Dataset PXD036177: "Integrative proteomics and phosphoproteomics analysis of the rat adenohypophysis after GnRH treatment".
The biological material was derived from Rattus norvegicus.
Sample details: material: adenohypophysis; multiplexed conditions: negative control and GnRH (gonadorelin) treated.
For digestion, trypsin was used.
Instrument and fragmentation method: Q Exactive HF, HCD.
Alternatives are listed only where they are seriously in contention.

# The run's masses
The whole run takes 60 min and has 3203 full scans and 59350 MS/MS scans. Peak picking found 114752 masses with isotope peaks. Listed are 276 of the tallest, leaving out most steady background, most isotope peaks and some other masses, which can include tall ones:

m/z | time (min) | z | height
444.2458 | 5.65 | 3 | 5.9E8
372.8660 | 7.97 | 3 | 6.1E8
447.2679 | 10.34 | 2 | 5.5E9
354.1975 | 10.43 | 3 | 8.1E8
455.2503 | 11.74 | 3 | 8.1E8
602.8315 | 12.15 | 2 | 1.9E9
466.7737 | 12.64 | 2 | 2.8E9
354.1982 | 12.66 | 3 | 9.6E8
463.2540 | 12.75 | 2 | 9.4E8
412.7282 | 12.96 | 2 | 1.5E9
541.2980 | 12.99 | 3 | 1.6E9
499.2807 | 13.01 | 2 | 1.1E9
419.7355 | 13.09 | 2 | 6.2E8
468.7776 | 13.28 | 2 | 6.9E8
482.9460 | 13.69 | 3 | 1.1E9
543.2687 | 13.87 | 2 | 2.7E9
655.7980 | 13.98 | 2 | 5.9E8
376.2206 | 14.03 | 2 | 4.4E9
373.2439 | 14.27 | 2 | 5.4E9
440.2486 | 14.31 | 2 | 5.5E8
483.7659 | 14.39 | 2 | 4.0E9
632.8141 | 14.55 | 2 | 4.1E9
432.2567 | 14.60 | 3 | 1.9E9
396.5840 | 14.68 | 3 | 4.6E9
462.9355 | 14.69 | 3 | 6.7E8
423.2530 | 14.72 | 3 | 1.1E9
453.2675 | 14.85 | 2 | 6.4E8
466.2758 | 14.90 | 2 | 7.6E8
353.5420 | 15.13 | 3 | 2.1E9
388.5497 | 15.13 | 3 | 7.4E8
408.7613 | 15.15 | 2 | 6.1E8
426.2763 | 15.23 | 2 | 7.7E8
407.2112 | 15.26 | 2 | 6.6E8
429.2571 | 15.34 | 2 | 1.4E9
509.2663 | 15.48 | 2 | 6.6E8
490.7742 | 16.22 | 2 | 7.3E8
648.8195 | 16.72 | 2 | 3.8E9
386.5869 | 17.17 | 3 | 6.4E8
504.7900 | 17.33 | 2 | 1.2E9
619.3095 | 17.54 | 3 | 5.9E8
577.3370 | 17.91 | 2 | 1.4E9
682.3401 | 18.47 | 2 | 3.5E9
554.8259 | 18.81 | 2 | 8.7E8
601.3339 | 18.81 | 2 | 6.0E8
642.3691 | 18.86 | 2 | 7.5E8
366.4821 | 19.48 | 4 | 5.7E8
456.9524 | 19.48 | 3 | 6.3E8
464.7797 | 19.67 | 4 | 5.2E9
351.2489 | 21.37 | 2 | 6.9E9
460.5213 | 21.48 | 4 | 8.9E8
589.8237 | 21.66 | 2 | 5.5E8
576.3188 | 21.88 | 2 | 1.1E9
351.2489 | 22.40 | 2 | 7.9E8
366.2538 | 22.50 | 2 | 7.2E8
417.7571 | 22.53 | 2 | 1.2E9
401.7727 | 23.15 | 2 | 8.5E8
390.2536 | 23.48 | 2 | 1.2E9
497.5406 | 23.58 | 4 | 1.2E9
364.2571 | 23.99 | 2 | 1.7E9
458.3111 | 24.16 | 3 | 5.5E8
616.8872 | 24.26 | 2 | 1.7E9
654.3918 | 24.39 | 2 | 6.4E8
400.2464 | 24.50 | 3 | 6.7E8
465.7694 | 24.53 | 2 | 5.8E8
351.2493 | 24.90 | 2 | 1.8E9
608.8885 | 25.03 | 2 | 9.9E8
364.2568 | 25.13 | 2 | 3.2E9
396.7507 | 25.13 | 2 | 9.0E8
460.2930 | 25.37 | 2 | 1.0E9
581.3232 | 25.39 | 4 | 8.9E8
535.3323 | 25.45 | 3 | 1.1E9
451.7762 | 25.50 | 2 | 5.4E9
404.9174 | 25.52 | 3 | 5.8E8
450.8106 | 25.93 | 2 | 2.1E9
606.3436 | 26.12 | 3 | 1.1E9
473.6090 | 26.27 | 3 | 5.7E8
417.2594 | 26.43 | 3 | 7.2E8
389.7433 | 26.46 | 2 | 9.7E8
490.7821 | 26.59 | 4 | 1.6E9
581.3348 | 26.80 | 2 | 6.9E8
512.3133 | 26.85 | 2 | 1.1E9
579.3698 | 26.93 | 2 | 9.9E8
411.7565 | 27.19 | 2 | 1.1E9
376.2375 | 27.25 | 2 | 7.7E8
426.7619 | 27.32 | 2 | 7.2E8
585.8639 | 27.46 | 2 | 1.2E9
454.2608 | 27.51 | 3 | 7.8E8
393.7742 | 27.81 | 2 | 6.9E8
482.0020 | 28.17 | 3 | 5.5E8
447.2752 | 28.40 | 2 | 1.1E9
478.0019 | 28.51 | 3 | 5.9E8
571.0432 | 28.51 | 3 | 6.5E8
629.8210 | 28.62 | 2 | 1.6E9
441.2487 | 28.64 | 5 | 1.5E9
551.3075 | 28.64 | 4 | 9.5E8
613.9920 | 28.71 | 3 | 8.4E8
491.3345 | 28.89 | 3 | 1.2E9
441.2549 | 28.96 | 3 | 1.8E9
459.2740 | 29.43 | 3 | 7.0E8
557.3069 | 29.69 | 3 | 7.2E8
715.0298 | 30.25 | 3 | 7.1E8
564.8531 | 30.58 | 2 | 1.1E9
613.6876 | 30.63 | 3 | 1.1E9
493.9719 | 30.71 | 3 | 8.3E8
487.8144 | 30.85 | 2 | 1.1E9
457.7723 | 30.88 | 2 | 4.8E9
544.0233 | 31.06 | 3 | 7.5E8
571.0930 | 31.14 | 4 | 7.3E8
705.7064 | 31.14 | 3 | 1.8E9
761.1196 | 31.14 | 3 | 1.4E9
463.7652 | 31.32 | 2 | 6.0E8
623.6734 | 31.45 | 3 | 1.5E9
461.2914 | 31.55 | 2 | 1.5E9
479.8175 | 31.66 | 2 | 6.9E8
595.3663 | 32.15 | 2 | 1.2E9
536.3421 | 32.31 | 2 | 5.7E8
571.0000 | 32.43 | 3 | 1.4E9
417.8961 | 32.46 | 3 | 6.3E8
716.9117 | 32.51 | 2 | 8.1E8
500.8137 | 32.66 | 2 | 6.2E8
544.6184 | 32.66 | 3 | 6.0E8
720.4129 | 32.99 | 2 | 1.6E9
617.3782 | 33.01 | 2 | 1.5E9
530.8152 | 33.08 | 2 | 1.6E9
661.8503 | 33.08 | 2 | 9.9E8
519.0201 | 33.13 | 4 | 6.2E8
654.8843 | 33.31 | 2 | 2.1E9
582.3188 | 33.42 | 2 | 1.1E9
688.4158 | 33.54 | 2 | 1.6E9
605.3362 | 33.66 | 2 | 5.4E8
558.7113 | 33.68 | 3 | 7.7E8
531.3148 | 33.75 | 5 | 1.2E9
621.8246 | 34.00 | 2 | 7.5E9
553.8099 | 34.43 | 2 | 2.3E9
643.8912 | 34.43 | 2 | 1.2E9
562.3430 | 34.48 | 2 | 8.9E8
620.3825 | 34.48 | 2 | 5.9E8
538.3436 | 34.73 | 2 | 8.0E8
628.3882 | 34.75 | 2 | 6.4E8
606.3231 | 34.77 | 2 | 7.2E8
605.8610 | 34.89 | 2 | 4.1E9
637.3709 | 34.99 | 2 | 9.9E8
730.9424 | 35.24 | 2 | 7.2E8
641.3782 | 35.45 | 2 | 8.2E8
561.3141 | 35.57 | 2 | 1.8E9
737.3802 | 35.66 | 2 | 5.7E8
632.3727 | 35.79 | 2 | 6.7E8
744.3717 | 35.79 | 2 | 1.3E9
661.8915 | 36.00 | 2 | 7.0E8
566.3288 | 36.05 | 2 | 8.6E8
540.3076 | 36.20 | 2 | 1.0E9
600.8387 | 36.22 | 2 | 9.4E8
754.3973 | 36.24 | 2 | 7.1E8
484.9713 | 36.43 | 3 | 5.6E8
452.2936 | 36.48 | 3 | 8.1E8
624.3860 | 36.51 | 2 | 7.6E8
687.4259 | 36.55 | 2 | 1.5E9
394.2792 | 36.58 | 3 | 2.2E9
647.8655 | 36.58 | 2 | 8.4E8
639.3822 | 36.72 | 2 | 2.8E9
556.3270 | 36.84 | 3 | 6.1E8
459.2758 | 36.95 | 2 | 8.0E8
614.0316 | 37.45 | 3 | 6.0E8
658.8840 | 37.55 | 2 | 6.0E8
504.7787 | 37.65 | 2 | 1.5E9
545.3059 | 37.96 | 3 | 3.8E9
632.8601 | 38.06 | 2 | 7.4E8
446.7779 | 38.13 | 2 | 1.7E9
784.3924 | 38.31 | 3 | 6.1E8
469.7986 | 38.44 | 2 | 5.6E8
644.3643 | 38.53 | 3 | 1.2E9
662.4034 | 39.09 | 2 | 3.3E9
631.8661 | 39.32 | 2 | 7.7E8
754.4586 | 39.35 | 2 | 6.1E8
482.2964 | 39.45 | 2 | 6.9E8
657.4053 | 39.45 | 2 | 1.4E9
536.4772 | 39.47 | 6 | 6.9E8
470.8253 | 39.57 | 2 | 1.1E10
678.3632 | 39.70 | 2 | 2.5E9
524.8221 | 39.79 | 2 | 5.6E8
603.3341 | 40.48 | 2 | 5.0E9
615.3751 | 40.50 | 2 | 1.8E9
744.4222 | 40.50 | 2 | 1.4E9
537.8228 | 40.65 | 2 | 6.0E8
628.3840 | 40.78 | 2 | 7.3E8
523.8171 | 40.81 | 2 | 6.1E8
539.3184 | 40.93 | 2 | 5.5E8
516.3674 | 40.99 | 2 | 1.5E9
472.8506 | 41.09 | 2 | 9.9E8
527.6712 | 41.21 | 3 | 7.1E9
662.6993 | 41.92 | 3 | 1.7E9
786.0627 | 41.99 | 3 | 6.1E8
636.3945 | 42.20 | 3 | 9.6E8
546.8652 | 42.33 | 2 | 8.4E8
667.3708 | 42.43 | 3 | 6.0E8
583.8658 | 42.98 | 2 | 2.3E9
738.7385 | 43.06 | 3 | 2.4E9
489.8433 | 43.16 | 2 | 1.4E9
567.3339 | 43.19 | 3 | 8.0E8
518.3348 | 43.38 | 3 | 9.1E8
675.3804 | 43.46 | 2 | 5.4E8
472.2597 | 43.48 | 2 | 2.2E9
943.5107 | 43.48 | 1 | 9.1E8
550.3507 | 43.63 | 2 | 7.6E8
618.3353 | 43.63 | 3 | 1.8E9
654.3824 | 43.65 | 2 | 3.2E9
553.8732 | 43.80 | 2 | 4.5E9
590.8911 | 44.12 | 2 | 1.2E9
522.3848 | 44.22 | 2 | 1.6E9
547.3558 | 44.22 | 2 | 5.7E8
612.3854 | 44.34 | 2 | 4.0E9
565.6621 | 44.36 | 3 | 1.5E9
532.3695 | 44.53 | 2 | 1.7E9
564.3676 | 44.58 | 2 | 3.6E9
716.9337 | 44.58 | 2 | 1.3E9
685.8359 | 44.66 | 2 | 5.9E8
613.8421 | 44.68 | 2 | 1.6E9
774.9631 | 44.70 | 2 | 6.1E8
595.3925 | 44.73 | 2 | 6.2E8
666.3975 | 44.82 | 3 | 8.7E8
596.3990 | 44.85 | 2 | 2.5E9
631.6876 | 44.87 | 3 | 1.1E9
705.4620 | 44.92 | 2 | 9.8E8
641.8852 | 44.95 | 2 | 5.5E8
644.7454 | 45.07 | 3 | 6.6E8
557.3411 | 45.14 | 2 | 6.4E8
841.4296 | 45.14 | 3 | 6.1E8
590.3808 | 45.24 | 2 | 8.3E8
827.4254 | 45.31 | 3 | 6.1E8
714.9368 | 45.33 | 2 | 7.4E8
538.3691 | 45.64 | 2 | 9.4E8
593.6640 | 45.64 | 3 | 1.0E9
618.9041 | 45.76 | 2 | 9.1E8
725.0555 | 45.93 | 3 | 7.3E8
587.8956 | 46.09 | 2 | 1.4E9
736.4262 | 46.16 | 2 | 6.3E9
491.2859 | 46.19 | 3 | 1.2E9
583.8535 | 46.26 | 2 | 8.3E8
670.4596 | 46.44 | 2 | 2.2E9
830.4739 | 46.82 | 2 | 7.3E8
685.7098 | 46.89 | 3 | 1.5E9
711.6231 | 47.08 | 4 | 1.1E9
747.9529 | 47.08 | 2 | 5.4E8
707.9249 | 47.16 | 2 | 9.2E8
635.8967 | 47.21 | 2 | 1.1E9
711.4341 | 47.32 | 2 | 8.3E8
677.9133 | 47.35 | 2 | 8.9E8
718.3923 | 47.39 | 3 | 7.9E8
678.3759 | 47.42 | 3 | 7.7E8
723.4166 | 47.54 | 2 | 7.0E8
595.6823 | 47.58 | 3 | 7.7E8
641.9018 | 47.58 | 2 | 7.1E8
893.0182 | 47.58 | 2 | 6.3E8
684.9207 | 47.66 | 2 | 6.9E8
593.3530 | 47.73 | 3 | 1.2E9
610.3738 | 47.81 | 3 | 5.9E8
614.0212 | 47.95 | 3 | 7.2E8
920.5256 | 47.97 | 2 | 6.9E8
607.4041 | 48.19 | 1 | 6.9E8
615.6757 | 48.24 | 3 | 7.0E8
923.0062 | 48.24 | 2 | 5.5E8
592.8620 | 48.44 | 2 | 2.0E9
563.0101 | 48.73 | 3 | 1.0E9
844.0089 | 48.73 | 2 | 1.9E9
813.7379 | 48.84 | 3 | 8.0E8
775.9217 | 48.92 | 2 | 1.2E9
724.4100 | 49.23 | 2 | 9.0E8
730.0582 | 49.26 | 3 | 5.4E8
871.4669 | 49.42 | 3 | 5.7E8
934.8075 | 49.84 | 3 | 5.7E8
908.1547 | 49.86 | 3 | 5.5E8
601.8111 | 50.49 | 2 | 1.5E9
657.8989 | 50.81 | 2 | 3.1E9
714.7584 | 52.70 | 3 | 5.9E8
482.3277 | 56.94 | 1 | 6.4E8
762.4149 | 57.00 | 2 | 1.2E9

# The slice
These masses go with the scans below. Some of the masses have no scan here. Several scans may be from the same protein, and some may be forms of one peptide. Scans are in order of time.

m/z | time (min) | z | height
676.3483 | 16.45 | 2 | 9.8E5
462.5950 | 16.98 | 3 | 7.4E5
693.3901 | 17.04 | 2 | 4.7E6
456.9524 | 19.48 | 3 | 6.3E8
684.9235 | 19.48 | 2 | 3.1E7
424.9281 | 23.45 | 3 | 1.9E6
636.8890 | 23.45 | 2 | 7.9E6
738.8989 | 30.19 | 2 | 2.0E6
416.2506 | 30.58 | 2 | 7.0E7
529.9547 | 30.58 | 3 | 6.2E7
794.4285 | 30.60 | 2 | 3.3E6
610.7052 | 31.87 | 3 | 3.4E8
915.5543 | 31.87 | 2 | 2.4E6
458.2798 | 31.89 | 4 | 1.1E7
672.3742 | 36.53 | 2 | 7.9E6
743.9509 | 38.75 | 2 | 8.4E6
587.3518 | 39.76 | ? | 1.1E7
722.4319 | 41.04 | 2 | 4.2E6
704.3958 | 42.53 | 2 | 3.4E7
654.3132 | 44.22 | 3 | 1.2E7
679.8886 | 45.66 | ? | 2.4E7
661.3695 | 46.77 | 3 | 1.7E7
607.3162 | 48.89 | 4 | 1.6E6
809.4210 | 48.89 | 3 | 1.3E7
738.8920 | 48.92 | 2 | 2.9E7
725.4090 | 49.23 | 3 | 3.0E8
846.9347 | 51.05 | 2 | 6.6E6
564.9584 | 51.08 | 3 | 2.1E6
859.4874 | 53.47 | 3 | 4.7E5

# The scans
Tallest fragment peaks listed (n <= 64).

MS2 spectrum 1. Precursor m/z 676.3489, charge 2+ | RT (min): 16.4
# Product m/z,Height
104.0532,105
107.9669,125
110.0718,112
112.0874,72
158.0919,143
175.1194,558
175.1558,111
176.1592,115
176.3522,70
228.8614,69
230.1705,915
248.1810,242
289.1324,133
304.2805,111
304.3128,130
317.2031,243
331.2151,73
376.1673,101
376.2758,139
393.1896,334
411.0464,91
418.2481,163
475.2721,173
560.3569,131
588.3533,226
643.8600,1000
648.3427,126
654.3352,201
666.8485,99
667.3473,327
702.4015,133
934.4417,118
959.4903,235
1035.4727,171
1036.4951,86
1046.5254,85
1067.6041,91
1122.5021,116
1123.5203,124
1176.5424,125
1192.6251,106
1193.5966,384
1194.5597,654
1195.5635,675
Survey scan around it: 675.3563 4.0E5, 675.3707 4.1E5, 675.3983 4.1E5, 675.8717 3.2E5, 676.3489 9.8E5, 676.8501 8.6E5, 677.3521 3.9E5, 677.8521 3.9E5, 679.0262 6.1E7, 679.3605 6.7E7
Annotation:
  104.0532 M immonium
  112.0874 R-NH3 immonium
  158.0919 y1-NH3
  175.1194 y1
  230.1705 intact tag
  289.1324 y2-NH3
  317.2031 b1
  376.1673 y3-NH3
  393.1896 y3
  418.2481 b2
  475.2721 b3
  560.3569 a4
  588.3533 b4
  667.3473 precursor-H2O++
  702.4015 b5
  934.4417 y8
  959.4903 b7
  1035.4727 y9
  1046.5254 b8
Proposed peptides:
1) (tmt)-STGINQESMR	99%

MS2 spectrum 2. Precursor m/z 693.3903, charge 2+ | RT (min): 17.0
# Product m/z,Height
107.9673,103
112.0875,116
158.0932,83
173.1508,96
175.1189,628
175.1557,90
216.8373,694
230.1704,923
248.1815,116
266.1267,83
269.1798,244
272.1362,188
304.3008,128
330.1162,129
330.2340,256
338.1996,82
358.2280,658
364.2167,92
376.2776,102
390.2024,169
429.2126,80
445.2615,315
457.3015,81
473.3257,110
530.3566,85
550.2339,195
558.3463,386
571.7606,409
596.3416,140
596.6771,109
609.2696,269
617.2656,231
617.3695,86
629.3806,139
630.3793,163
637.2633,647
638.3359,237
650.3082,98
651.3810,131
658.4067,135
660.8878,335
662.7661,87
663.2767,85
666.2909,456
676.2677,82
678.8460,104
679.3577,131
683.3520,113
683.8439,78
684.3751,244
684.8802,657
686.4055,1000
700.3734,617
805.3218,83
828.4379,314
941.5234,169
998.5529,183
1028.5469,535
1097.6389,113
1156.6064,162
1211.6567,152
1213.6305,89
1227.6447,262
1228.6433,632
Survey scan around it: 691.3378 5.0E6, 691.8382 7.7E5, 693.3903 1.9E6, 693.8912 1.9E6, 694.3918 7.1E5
Annotation:
  112.0875 R-NH3 immonium
  158.0932 y1-NH3
  175.1189 y1
  230.1704 intact tag
  272.1362 y2-NH3
  330.2340 a1
  358.2280 b1
  445.2615 b2
  530.3566 a3
  558.3463 b3
  658.4067 a4
  683.3520 y7-NH3
  684.3751 precursor-H2O++
  684.8802 precursor-NH3++
  686.4055 b4
  700.3734 y7
  828.4379 y8
  941.5234 y9
  998.5529 b8
  1028.5469 y10
  1211.6567 b10
Proposed peptides:
1) (tmt)-QSIQPGSAVNR	99%

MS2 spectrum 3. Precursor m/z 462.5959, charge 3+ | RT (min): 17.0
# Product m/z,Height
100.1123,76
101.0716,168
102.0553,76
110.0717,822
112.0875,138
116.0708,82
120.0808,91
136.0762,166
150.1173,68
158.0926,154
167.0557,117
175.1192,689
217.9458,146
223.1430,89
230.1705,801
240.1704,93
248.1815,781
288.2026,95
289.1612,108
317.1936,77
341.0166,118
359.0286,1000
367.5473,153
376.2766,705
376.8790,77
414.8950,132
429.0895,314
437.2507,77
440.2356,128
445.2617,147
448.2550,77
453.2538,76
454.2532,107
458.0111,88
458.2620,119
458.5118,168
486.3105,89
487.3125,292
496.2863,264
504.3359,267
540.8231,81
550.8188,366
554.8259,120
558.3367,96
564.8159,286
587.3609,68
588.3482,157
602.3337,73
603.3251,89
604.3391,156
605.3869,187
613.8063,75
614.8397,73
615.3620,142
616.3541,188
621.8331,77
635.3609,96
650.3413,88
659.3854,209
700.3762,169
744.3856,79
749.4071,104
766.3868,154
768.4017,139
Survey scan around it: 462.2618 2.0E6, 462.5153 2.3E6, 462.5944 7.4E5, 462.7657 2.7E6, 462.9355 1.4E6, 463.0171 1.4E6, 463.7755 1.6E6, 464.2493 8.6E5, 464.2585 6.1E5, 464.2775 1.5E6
Same neutral mass as scan 2, in a different charge state and at about the same time. Shared peaks include that scan's b2, b3, y1 and y7.
Annotation:
  101.0716 Q immonium
  112.0875 R-NH3 immonium
  158.0926 y1-NH3
  175.1192 y1
  230.1705 intact tag
  289.1612 y2
  445.2617 b2
  558.3367 b3
  603.3251 y6
  700.3762 y7
Proposed peptides:
1) (tmt)-QSIQPGSAVNR	90%

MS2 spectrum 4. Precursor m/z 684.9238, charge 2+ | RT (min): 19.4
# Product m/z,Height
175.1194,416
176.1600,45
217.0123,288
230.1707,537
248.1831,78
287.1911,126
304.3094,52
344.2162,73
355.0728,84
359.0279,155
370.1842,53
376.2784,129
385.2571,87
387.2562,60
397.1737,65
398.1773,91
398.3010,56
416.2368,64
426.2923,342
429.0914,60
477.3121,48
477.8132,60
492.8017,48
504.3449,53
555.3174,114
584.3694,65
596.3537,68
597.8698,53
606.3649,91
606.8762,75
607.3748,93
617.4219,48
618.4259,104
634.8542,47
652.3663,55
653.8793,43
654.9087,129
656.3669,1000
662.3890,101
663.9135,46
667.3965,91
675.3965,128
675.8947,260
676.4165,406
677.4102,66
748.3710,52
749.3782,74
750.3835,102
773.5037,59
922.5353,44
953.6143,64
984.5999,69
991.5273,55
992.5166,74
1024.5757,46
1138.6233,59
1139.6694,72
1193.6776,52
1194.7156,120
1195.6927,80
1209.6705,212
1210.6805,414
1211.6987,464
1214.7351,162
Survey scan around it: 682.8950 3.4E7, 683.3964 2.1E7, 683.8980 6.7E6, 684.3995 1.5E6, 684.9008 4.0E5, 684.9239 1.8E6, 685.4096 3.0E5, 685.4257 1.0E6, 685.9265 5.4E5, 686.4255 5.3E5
Annotation:
  175.1194 y1
  230.1707 intact tag
  287.1911 b1
  385.2571 y3
  416.2368 b2
  477.3121 y6++
  492.8017 b5++
  596.3537 y5
  597.8698 b7++
  676.4165 precursor-NH3++
  773.5037 b3
  953.6143 y6
  984.5999 b5
  1194.7156 b7
Proposed peptides:
1) (tmt)-GEK(tmt)PNPLR	95%

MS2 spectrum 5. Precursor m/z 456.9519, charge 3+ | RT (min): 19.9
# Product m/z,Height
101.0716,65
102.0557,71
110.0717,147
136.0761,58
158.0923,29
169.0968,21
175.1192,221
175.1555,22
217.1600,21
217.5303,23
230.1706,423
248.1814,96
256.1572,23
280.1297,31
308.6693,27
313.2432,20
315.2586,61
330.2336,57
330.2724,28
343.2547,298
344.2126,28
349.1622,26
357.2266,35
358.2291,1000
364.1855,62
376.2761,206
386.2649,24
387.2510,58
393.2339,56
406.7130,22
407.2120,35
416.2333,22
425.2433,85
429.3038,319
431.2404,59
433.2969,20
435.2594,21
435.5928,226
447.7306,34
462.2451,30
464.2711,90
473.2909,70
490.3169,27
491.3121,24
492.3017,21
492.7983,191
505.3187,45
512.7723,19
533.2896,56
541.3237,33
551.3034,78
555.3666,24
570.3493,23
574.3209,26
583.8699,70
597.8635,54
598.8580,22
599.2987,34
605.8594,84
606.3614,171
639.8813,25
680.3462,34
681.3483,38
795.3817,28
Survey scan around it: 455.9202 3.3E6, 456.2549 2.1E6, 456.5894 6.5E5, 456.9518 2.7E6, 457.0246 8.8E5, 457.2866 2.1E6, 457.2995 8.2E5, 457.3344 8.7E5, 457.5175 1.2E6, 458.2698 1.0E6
Same neutral mass as scan 4, at another charge and at about the same time. Shared peaks include scan 4's b2, b5++, b7++ and y1.
Annotation:
  102.0557 E immonium
  158.0923 y1-NH3
  175.1192 y1
  230.1706 intact tag
  387.2510 b3++
  416.2333 b2
  492.7983 b5++
  541.3237 b6++
  597.8635 b7++
Proposed peptides:
1) (tmt)-GEK(tmt)PNPLR	90%

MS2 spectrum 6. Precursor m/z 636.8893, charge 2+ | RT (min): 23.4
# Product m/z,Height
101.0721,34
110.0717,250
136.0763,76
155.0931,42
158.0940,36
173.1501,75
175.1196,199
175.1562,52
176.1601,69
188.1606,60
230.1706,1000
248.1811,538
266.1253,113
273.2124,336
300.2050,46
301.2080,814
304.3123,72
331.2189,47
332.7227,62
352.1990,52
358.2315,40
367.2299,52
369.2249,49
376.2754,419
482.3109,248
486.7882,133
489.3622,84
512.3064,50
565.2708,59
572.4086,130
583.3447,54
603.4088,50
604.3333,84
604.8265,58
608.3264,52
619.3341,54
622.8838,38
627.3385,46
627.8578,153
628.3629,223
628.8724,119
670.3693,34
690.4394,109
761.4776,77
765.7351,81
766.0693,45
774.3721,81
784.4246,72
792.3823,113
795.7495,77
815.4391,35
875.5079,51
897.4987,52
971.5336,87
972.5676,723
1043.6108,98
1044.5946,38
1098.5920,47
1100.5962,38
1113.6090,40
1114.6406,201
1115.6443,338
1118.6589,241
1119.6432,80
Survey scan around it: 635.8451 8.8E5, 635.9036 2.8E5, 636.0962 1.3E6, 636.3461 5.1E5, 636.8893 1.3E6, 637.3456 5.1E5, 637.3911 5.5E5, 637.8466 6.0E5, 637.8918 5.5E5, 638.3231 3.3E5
Annotation:
  230.1706 intact tag
  273.2124 a1
  301.2080 b1
  376.2754 y1
  486.7882 y7++
  489.3622 y2
  512.3064 b3
  583.3447 b4
  603.4088 y3
  628.3629 precursor-NH3++
  670.3693 b5
  690.4394 y4
  761.4776 y5
  784.4246 b6
  875.5079 y6
  897.4987 b7
  972.5676 y7
Proposed peptides:
1) (tmt)-APNASNLK(tmt)	99%

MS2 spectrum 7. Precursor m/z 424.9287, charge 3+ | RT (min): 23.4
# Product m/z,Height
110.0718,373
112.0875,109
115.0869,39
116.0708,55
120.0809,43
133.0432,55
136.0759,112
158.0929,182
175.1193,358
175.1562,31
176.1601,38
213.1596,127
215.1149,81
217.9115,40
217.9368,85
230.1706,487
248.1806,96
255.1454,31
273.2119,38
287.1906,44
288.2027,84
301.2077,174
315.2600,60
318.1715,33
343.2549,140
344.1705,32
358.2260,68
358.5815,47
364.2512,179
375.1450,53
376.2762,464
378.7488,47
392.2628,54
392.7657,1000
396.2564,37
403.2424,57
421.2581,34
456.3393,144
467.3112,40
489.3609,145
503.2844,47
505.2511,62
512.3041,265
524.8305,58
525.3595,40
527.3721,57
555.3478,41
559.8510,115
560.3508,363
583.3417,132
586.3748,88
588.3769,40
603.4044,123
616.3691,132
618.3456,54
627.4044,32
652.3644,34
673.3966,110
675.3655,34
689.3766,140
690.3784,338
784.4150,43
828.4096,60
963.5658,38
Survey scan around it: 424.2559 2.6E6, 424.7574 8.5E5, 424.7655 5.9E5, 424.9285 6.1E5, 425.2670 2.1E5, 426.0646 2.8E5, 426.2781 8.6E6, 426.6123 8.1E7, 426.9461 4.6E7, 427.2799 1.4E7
The same neutral mass as scan 6, in a different charge state and at about the same time. Shared peaks include that scan's b1, b3, b4, b6, y1, y2 and y3.
Annotation:
  230.1706 intact tag
  273.2119 a1
  301.2077 b1
  376.2762 y1
  489.3609 y2
  512.3041 b3
  555.3478 a4
  583.3417 b4
  586.3748 y3-NH3
  603.4044 y3
  652.3644 b5-H2O
  784.4150 b6
Proposed peptides:
1) (tmt)-APNASNLK(tmt)	99%

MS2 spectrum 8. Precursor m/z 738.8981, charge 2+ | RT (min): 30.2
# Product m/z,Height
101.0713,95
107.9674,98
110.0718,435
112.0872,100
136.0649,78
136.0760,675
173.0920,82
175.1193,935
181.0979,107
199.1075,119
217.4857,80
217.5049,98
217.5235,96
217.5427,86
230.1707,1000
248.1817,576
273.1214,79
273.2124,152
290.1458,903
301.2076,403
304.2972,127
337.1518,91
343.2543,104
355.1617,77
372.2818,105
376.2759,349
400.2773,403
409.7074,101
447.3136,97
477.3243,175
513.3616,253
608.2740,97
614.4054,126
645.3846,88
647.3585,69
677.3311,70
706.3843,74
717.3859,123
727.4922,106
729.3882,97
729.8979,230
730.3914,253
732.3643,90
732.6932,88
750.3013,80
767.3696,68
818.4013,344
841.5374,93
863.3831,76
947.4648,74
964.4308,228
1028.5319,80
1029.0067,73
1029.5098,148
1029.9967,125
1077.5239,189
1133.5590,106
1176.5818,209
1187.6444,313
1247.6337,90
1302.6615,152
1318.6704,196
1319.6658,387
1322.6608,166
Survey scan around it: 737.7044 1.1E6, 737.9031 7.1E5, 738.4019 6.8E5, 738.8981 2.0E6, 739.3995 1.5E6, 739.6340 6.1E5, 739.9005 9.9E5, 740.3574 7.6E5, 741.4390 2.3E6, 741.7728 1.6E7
Annotation:
  112.0872 R-NH3 immonium
  175.1193 y1
  230.1707 intact tag
  273.1214 y2-NH3
  273.2124 a1
  290.1458 y2
  301.2076 b1
  372.2818 a2
  400.2773 b2
  513.3616 b3
  614.4054 b4
  727.4922 b5
  729.8979 precursor-H2O++
  730.3914 precursor-NH3++
  750.3013 y7
  841.5374 b6
  863.3831 y8
  964.4308 y9
  1077.5239 y10
  1176.5818 y11
  1187.6444 b10
  1302.6615 b11
Proposed peptides:
1) (tmt)-AVITLNSSGDDR	99%

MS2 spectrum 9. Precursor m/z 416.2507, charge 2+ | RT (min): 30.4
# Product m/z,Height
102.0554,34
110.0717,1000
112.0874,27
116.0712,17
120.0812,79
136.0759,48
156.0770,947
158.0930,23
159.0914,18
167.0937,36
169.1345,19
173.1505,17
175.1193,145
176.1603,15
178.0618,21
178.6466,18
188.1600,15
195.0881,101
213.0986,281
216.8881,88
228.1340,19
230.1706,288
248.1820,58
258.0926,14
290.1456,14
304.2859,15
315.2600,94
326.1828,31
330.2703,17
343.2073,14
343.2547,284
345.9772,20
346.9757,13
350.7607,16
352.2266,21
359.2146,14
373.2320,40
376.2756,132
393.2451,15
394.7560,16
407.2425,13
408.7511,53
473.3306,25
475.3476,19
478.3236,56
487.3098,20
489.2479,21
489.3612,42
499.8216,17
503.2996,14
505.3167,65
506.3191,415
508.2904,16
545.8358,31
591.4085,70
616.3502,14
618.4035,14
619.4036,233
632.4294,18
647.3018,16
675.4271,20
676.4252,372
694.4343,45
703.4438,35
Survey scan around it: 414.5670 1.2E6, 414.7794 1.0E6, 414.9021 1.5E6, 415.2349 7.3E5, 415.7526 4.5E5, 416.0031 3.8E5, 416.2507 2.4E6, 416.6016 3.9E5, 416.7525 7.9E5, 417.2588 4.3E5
Annotation: none made
Proposed peptides: unidentified

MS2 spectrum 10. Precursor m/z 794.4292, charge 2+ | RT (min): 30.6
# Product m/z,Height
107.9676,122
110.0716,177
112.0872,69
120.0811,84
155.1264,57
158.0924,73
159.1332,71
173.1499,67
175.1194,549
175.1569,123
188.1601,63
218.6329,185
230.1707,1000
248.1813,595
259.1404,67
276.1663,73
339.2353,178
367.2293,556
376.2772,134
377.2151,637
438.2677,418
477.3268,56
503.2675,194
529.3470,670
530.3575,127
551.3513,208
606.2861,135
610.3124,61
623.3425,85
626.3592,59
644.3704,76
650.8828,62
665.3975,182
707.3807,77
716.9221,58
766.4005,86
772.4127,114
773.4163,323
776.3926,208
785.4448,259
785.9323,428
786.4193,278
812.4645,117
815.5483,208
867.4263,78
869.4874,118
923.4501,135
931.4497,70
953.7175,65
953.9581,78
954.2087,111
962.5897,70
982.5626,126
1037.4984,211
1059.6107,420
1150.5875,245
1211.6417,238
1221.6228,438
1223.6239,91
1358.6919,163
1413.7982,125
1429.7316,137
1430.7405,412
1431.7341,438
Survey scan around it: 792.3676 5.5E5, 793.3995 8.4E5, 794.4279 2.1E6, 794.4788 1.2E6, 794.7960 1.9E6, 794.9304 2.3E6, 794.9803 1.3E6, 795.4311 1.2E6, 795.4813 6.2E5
Annotation:
  110.0716 H immonium
  112.0872 R-NH3 immonium
  120.0811 F immonium
  158.0924 y1-NH3
  175.1194 y1
  230.1707 intact tag
  259.1404 y2-NH3
  276.1663 y2
  339.2353 a1
  367.2293 b1
  377.2151 y3
  438.2677 b2
  551.3513 b3
  606.2861 y6
  665.3975 b4
  776.3926 y8
  812.4645 b5
  869.4874 b6
  923.4501 y9
  982.5626 b7
  1037.4984 y10
  1150.5875 y11
  1211.6417 b10
  1221.6228 y12
Proposed peptides:
1) (tmt)-HALNFGIGGDTTR	99%

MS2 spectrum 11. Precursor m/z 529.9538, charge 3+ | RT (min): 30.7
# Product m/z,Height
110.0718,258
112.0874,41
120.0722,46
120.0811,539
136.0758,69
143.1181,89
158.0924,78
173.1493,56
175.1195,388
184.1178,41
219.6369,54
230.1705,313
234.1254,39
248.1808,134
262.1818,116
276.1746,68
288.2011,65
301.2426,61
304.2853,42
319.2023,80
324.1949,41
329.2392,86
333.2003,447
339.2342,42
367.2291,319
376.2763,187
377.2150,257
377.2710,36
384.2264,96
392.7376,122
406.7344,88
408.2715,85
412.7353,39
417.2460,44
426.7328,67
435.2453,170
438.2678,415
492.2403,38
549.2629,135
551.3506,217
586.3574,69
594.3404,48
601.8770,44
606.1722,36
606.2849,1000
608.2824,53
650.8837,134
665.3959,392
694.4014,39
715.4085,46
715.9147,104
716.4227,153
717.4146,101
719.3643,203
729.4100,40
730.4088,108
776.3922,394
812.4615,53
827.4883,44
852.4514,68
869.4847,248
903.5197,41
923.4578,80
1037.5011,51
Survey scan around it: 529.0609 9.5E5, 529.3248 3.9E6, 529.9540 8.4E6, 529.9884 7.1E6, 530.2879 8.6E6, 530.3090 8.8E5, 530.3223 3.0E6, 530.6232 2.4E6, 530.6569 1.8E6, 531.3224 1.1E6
The same neutral mass as scan 10, at another charge and at about the same time. The peaks in common include that scan's b5, b6, y1, y3, y6, y8, y9 and y10.
Annotation:
  110.0718 H immonium
  112.0874 R-NH3 immonium
  120.0811 F immonium
  158.0924 y1-NH3
  175.1195 y1
  184.1178 b1++
  219.6369 b2++
  230.1705 intact tag
  324.1949 b4-H2O++
  333.2003 b4++
  339.2342 a1
  367.2291 b1
  377.2150 y3
  406.7344 b5++
  426.7328 b6-NH3++
  435.2453 b6++
  438.2678 b2
  492.2403 y4
  549.2629 y5
  551.3506 b3
  606.2849 y6
  665.3959 b4
  719.3643 y7
  776.3922 y8
  812.4615 b5
  852.4514 b6-NH3
  869.4847 b6
  923.4578 y9
  1037.5011 y10
Proposed peptides:
1) (tmt)-HALNFGIGGDTTR	99%

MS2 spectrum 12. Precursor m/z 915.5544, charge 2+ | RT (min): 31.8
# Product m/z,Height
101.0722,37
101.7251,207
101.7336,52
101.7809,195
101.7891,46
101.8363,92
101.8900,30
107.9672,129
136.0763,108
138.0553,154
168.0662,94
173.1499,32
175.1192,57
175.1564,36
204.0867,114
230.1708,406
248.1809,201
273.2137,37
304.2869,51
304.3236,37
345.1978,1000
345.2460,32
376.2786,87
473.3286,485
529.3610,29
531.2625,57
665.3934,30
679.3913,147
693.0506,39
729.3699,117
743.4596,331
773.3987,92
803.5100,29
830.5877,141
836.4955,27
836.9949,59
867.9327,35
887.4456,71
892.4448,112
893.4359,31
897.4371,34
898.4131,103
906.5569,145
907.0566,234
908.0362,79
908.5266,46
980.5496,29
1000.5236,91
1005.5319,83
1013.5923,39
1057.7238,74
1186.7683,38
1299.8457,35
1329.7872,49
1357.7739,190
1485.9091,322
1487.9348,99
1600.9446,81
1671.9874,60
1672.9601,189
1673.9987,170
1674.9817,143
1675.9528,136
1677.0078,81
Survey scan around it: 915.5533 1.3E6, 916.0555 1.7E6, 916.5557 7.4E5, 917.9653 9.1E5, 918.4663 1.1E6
Annotation:
  230.1708 intact tag
  345.1978 b1
  376.2786 y1
  473.3286 y2
  529.3610 y5++
  531.2625 b3
  679.3913 b8++
  743.4596 y9++
  773.3987 b5
  830.5877 y3
  887.4456 b6
  906.5569 precursor-H2O++
  907.0566 precursor-H2O++ M+1
  1000.5236 b7
  1057.7238 y5
  1186.7683 y6
  1299.8457 y7
  1329.7872 a8
  1357.7739 b8
  1485.9091 y9
Proposed peptides:
1) (tmt)-N(deam)GELENIK(tmt)PK(tmt)	99%

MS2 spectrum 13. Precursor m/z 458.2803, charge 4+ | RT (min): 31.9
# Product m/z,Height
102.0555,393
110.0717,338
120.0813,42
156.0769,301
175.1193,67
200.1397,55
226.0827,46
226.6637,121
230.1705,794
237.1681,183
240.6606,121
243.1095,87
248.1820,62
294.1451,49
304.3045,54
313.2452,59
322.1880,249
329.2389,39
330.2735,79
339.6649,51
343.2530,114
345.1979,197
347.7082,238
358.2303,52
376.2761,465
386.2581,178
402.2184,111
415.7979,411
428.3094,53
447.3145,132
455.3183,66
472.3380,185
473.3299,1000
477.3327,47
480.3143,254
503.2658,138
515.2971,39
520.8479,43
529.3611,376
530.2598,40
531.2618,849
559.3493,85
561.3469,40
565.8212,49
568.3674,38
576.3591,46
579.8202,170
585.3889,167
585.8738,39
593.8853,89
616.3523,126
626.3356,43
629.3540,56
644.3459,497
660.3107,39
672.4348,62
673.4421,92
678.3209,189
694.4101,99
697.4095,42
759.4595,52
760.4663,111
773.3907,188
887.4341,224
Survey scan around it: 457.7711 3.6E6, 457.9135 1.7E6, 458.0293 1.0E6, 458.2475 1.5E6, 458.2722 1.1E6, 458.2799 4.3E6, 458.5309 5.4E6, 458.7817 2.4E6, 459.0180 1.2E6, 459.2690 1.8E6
The same neutral mass as scan 12, at another charge and at about the same time. Shared peaks include scan 12's b1, b3, b5, b6, y1, y2 and y5++.
Annotation:
  102.0555 E immonium
  230.1705 intact tag
  237.1681 y2++
  345.1979 b1
  376.2761 y1
  402.2184 b2
  415.7979 y3++
  455.3183 y2-H2O
  472.3380 y4++
  473.3299 y2
  503.2658 a3
  520.8479 y5-NH3++
  529.3611 y5++
  531.2618 b3
  585.3889 int(NIK(tmt))
  593.8853 y6++
  616.3523 a4
  626.3356 b4-H2O
  644.3459 b4
  773.3907 b5
  887.4341 b6
Proposed peptides:
1) (tmt)-N(deam)GELENIK(tmt)PK(tmt)	99%

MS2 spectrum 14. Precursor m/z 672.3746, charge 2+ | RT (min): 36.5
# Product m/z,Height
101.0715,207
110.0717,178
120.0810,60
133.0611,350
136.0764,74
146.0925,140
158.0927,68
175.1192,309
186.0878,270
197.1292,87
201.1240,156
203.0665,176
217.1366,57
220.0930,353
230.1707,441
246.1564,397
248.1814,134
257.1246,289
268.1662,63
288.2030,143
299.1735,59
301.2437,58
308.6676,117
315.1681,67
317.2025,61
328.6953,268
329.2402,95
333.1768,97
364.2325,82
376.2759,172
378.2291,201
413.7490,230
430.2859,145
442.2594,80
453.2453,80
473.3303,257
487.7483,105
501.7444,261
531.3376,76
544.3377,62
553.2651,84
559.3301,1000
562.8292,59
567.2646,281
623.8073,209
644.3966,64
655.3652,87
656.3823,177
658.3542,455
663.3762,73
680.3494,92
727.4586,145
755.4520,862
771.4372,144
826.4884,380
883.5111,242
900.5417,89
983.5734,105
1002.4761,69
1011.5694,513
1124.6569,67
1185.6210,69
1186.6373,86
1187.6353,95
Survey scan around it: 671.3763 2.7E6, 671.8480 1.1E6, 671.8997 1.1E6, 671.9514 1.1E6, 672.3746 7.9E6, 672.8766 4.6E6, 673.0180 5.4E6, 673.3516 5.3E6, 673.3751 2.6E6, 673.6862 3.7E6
Annotation:
  101.0715 Q immonium
  133.0611 y1
  203.0665 y2-NH3
  220.0930 y2
  230.1707 intact tag
  257.1246 int(AGQ)
  268.1662 int(PVA)
  299.1735 int(GQL)
  315.1681 y3-H2O
  317.2025 b1
  333.1768 y3
  430.2859 b2
  453.2453 int(PVAGQ)
  531.3376 a3
  559.3301 b3
  656.3823 b4
  727.4586 a5
  755.4520 b5
  826.4884 b6
  883.5111 b7
  983.5734 a8
  1011.5694 b8
  1124.6569 b9
Proposed peptides:
1) (tmt)-SLEPVAGQLSN	99%

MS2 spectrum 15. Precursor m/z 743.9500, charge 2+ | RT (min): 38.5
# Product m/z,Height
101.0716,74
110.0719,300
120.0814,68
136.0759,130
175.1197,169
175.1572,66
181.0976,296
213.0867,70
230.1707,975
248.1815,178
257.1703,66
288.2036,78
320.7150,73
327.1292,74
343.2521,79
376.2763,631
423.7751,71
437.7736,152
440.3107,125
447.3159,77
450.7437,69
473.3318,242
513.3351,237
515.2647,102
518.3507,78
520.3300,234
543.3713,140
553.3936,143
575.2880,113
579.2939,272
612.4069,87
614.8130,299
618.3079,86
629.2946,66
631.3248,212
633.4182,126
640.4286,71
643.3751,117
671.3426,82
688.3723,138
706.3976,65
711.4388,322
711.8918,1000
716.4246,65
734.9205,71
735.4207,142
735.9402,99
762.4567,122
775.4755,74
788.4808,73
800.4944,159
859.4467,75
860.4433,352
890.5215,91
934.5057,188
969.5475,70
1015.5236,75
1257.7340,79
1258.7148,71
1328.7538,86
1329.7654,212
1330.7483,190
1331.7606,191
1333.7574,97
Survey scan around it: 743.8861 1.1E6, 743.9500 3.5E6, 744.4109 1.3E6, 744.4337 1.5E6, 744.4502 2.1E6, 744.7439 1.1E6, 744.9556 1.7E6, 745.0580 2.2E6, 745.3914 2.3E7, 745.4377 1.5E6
Annotation:
  230.1707 intact tag
  376.2763 y1
  440.3107 b2
  447.3159 y2
  518.3507 y3
  553.3936 b3
  640.4286 b4
  934.5057 y7
  969.5475 b7
Proposed peptides:
1) (tmt)-PLLSAEEAAK(tmt)	80%

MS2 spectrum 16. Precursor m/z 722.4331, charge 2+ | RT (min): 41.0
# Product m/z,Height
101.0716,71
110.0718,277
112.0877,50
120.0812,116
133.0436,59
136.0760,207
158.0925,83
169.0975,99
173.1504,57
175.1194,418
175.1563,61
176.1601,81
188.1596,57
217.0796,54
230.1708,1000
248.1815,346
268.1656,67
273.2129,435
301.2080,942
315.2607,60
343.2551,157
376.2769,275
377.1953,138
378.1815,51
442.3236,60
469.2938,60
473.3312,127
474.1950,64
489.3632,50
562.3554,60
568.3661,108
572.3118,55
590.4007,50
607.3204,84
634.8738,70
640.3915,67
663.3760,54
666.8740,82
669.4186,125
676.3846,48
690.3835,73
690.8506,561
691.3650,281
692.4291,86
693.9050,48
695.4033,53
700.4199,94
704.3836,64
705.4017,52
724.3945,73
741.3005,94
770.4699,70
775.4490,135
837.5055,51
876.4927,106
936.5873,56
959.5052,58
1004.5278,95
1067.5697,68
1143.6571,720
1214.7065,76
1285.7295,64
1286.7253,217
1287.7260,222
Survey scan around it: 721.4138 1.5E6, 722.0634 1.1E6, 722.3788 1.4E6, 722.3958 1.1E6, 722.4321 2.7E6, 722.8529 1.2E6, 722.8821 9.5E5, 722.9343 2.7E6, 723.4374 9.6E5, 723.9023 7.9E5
Annotation:
  112.0877 R-NH3 immonium
  136.0760 Y immonium
  158.0925 y1-NH3
  175.1194 y1
  230.1708 intact tag
  268.1656 int(PAV)
  273.2129 a1
  301.2080 b1
  377.1953 y3-H2O
  378.1815 y3-NH3
  469.2938 b3
  568.3661 b4
  669.4186 b5
  775.4490 y7
  837.5055 b7
  876.4927 y8
  1143.6571 y11
Proposed peptides:
1) (tmt)-APAVTPAVLGYR	99%

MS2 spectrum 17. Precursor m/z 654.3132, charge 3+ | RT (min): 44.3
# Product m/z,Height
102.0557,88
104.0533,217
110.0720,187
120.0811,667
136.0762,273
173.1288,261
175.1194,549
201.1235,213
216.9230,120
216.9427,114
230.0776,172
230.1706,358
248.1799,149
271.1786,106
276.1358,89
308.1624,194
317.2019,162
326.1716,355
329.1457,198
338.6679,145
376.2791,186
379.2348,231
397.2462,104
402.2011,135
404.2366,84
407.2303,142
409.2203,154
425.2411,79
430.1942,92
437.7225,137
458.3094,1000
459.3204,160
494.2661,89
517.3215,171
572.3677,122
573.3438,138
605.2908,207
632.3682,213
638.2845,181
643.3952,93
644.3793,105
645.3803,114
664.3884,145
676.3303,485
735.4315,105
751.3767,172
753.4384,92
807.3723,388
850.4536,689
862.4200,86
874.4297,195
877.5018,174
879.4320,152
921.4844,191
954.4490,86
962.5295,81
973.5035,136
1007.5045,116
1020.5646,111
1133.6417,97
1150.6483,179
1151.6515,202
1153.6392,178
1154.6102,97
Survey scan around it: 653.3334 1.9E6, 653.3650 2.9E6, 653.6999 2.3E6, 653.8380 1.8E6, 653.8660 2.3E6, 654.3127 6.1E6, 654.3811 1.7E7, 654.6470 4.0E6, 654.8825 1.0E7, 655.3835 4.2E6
Annotation:
  104.0533 M immonium
  120.0811 F immonium
  175.1194 y1
  230.1706 intact tag
  317.2019 b1
  409.2203 y3
  430.1942 int(INDS)
  605.2908 b3
  638.2845 y5
  676.3303 b4
  751.3767 y6
  807.3723 b5
  862.4200 y7-NH3
  879.4320 y7
  954.4490 b6
  1007.5045 y8
Proposed peptides:
1) (tmt)-SC(cam)QAMFQQINDSFR	99%

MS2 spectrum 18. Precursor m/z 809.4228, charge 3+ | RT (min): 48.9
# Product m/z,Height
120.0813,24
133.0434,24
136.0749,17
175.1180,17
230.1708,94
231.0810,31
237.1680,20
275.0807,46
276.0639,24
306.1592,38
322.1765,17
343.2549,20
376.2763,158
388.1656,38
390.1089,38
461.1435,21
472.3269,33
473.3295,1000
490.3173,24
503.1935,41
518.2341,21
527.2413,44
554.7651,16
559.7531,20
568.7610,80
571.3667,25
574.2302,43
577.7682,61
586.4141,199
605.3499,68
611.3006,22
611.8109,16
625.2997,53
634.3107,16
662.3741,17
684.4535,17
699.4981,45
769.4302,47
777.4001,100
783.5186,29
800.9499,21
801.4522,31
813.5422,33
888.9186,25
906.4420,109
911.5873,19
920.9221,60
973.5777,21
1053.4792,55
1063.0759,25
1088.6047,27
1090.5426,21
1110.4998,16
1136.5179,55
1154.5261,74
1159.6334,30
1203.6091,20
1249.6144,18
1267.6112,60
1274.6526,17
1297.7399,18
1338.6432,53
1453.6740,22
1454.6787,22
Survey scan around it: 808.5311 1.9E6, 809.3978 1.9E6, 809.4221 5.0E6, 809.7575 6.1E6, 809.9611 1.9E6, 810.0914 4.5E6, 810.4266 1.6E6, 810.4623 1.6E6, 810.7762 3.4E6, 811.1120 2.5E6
Annotation:
  120.0813 F immonium
  133.0434 C(cam) immonium
  230.1708 intact tag
  237.1680 y2++
  275.0807 int(C(cam)N)
  276.0639 int(DC(cam))
  376.2763 y1
  388.1656 int(C(cam)NL)
  390.1089 int(DC(cam)N)
  461.1435 int(ADC(cam)N)
  473.3295 y2
  503.1935 int(DC(cam)NL)
  586.4141 y3
  605.3499 b3
  662.3741 b4
  699.4981 y4
  777.4001 b5
  813.5422 y5
  906.4420 b6
  973.5777 y6
  1053.4792 b7
  1088.6047 y7
  1136.5179 b8-H2O
  1154.5261 b8
  1159.6334 y8
  1203.6091 b9-CH4SO
  1267.6112 b9
  1274.6526 b10-CH4SO
  1338.6432 b10
  1453.6740 b11
  1454.6787 b11 M+1
Proposed peptides:
1) (tmt)-FLDGDEM(ox)TLADC(cam)NLLPK(tmt)	90%

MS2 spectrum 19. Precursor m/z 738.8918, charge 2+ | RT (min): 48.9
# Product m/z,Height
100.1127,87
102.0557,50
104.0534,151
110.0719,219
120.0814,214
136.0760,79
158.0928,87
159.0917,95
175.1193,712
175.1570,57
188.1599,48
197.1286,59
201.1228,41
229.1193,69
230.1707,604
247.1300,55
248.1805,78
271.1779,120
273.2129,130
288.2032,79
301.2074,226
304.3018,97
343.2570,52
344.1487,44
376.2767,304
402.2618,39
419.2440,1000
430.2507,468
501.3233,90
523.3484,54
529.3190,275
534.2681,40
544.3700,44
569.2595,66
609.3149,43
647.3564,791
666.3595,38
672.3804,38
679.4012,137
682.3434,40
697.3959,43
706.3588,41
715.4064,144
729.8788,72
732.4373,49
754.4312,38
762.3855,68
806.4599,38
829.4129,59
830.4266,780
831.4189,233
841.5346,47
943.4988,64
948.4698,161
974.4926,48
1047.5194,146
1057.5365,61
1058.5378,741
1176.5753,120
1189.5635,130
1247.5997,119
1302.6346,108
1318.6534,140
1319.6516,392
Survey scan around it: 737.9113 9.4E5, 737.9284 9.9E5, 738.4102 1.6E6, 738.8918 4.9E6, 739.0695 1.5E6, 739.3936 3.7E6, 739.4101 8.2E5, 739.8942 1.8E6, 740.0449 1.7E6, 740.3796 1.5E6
Annotation:
  102.0557 E immonium
  104.0534 M immonium
  158.0928 y1-NH3
  159.0917 W immonium
  175.1193 y1
  201.1228 int(EV-CO)
  229.1193 int(EV)
  230.1707 intact tag
  271.1779 y2-NH3
  273.2129 a1
  288.2032 y2
  301.2074 b1
  344.1487 int(DLD)
  419.2440 y3
  430.2507 b2
  501.3233 a3
  529.3190 b3
  534.2681 y4
  647.3564 y5
  715.4064 b4
  729.8788 precursor-H2O++
  762.3855 y6
  830.4266 b5
  948.4698 y7
  1058.5378 b7
  1176.5753 y9
Proposed peptides:
1) (tmt)-AEVWDLDMLR	99%

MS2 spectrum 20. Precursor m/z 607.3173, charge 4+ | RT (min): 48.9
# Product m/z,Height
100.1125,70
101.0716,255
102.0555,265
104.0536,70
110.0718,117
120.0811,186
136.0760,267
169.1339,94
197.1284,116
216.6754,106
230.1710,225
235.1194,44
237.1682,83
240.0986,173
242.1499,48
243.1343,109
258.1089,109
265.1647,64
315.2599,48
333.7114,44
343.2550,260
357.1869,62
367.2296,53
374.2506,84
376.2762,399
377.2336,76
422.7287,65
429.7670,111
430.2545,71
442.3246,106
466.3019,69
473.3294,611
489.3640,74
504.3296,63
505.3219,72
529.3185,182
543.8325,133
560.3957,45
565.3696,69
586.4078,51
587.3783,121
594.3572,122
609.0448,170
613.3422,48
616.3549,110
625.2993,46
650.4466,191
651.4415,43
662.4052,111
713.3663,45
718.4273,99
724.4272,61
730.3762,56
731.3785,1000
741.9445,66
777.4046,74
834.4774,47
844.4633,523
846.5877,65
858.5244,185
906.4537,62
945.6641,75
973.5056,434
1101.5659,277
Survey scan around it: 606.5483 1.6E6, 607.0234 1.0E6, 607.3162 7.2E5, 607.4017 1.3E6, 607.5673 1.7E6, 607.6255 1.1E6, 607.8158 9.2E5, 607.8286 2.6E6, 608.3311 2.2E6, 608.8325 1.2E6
The same neutral mass as scan 18, in a different charge state and at about the same time. Shared peaks include that scan's b5, b6, y1, y2, y2++ and y3.
Annotation:
  102.0555 E immonium
  104.0536 M immonium
  120.0811 F immonium
  230.1710 intact tag
  237.1682 y2++
  376.2762 y1
  377.2336 b1
  473.3294 y2
  586.4078 y3
  777.4046 b5
  906.4537 b6
Proposed peptides:
1) (tmt)-FLDGDEM(ox)TLADC(cam)NLLPK(tmt)	90%

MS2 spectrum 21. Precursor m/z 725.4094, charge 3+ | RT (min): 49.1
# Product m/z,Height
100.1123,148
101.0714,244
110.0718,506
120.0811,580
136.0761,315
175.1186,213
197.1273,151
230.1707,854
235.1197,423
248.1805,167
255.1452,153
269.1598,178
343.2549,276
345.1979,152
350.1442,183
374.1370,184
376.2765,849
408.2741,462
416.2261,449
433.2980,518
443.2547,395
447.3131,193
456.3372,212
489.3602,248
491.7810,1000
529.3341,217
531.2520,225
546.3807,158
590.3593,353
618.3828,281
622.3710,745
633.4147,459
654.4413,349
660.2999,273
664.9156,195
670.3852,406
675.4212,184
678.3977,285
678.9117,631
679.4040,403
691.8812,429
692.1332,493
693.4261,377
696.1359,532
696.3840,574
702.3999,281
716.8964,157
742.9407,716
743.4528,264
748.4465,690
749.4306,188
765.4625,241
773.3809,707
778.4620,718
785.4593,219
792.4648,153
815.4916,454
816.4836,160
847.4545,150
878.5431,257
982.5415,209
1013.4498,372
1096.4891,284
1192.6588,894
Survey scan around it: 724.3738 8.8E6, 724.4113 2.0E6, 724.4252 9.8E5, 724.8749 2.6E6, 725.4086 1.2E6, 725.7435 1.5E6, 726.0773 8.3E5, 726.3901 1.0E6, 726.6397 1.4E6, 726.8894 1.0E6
Annotation:
  101.0714 Q immonium
  110.0718 H immonium
  120.0811 F immonium
  230.1707 intact tag
  343.2549 b1
  350.1442 int(DPH)
  376.2765 y1
  433.2980 y2
  443.2547 y6++
  491.7810 y7++
  546.3807 y3
  618.3828 b3
  633.4147 y4
  696.3840 y11-H2O++
  748.4465 y5
  878.5431 b5
  1192.6588 b8
Proposed peptides:
1) (tmt)-LFQFLQADPHN(deam)SLGK(tmt)	99%

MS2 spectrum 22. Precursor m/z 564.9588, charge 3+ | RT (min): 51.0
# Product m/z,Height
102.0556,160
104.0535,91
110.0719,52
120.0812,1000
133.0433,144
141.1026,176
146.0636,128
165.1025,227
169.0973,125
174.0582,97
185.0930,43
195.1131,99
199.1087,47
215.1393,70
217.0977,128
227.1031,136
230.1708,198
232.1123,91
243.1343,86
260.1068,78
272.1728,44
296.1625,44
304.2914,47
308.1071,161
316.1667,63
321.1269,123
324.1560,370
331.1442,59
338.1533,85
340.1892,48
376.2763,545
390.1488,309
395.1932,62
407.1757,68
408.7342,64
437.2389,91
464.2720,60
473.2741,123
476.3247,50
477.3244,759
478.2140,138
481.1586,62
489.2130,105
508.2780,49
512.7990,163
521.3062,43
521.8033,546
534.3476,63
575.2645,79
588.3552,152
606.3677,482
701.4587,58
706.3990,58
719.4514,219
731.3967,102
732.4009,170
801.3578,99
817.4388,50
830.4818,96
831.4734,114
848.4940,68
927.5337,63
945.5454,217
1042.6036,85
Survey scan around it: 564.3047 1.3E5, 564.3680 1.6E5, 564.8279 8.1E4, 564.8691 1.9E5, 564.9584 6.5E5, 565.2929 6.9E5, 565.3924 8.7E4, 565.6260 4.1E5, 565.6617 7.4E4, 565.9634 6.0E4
Annotation:
  102.0556 E immonium
  104.0535 M immonium
  120.0812 F immonium
  133.0433 C(cam) immonium
  141.1026 int(AP-CO)
  146.0636 a1
  169.0973 int(AP)
  174.0582 b1
  195.1131 int(PP)
  199.1087 int(PE-CO)
  215.1393 int(EL-CO)
  227.1031 int(PE)
  230.1708 intact tag
  232.1123 int(C(cam)V-CO)
  243.1343 int(EL)
  260.1068 int(C(cam)V)
  308.1071 int(FC(cam))
  321.1269 b2
  324.1560 int(PPE)
  331.1442 int(C(cam)VA)
  340.1892 int(PEL)
  376.2763 y1
  395.1932 int(APPE)
  407.1757 int(FC(cam)V)
  437.2389 int(PPEL)
  464.2720 y6-H2O++
  473.2741 y6++
  477.3244 y2
  478.2140 int(FC(cam)VA)
  481.1586 b3
  512.7990 y7-H2O++
  521.8033 y7++
  588.3552 y3-H2O
  606.3677 y3
  719.4514 y4
  830.4818 y5-H2O
  831.4734 y5-NH3
  848.4940 y5
  927.5337 y6-H2O
  945.5454 y6
  1042.6036 y7
Proposed peptides:
1) (ac)-MFC(cam)VAPPELETK(tmt)	99%

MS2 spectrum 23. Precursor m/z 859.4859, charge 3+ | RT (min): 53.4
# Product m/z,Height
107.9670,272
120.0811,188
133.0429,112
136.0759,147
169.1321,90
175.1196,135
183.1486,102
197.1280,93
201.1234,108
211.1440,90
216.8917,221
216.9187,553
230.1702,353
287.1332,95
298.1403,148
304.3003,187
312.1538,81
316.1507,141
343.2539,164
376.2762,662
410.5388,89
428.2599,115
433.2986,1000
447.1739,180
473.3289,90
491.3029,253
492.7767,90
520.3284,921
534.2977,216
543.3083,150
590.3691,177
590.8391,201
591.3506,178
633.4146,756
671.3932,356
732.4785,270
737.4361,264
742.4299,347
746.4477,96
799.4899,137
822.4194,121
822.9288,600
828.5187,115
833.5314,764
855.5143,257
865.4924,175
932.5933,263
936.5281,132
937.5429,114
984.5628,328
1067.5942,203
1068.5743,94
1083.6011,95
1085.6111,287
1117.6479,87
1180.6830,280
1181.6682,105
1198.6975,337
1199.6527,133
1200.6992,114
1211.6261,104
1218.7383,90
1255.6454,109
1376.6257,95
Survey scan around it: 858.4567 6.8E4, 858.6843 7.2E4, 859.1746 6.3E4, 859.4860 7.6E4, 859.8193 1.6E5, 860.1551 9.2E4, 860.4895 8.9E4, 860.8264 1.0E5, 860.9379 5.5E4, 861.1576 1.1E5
Annotation:
  133.0429 C(cam) immonium
  201.1234 int(VT)
  230.1702 intact tag
  287.1332 int(TNA)
  376.2762 y1
  433.2986 y2
  520.3284 y3
  633.4146 y4
  671.3932 b4
  732.4785 y5
  742.4299 b5
  833.5314 y6
  855.5143 b6
  932.5933 y7
  984.5628 b7
  1067.5942 b8-H2O
  1068.5743 b8-NH3
  1085.6111 b8
  1180.6830 b9-H2O
  1181.6682 b9-NH3
  1198.6975 b9
  1200.6992 y10-H2O
  1218.7383 y10
Proposed peptides:
1) (tmt)-DQVVALETIC(cam)TNAVTVLSGK(tmt)	99%

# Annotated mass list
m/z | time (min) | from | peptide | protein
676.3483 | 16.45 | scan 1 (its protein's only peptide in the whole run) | (tmt)-STGINQESMR | Parp10 (rests on one peptide)
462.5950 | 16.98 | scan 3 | (tmt)-QSIQPGSAVNR | Plxnb1
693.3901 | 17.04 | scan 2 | (tmt)-QSIQPGSAVNR | Plxnb1
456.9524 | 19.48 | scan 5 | (tmt)-GEK(tmt)PNPLR | Pafah1b2
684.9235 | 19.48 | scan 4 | (tmt)-GEK(tmt)PNPLR | Pafah1b2
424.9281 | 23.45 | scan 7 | (tmt)-APNASNLK(tmt) | Nfkb1
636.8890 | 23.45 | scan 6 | (tmt)-APNASNLK(tmt) | Nfkb1
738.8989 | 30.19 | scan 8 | (tmt)-AVITLNSSGDDR | Gprasp3
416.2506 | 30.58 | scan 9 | no label | -
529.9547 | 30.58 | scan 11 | (tmt)-HALNFGIGGDTTR | Pafah1b2
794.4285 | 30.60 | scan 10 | (tmt)-HALNFGIGGDTTR | Pafah1b2
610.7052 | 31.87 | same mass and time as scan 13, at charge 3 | (tmt)-N(deam)GELENIK(tmt)PK(tmt) | Pafah1b2
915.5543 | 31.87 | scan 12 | (tmt)-N(deam)GELENIK(tmt)PK(tmt) | Pafah1b2
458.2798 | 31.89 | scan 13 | (tmt)-N(deam)GELENIK(tmt)PK(tmt) | Pafah1b2
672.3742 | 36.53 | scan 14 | (tmt)-SLEPVAGQLSN | Edc4
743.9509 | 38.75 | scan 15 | (tmt)-PLLSAEEAAK(tmt) (uncertain) | -
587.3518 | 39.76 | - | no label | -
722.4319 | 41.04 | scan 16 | (tmt)-APAVTPAVLGYR | Gprasp3
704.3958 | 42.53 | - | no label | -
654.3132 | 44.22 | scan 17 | (tmt)-SC(cam)QAMFQQINDSFR | Edc4
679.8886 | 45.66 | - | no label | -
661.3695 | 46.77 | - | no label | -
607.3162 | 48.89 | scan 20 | (tmt)-FLDGDEM(ox)TLADC(cam)NLLPK(tmt) | Clic4
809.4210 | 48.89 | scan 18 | (tmt)-FLDGDEM(ox)TLADC(cam)NLLPK(tmt) | Clic4
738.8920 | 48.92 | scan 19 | (tmt)-AEVWDLDMLR | Edc4
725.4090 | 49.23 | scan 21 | (tmt)-LFQFLQADPHN(deam)SLGK(tmt) | Edc4
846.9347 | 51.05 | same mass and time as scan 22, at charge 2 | (ac)-MFC(cam)VAPPELETK(tmt) | Prpsap2
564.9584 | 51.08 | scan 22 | (ac)-MFC(cam)VAPPELETK(tmt) | Prpsap2
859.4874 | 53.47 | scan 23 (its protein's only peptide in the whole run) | (tmt)-DQVVALETIC(cam)TNAVTVLSGK(tmt) | Helb (rests on one peptide)

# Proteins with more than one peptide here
- Scans 4, 5, 10, 11, 12 and 13: 3 peptides of Platelet-activating factor acetylhydrolase IB subunit alpha2 (Pafah1b2, O35264). These scans cover residues 67-79, 87-96 and 143-150 of its 229 residues.
- Scans 8 and 16: 2 peptides of G protein-coupled receptor associated sorting protein 3 (Gprasp3, Q71HP2). These scans cover residues 222-233 and 378-389 of its 539 residues.
- Scans 14, 17, 19 and 21: 4 peptides of Enhancer of mRNA-decapping protein 4 (Edc4, Q3ZAV8). These scans cover residues 264-273, 1064-1074, 1135-1148 and 1375-1389 of its 1407 residues.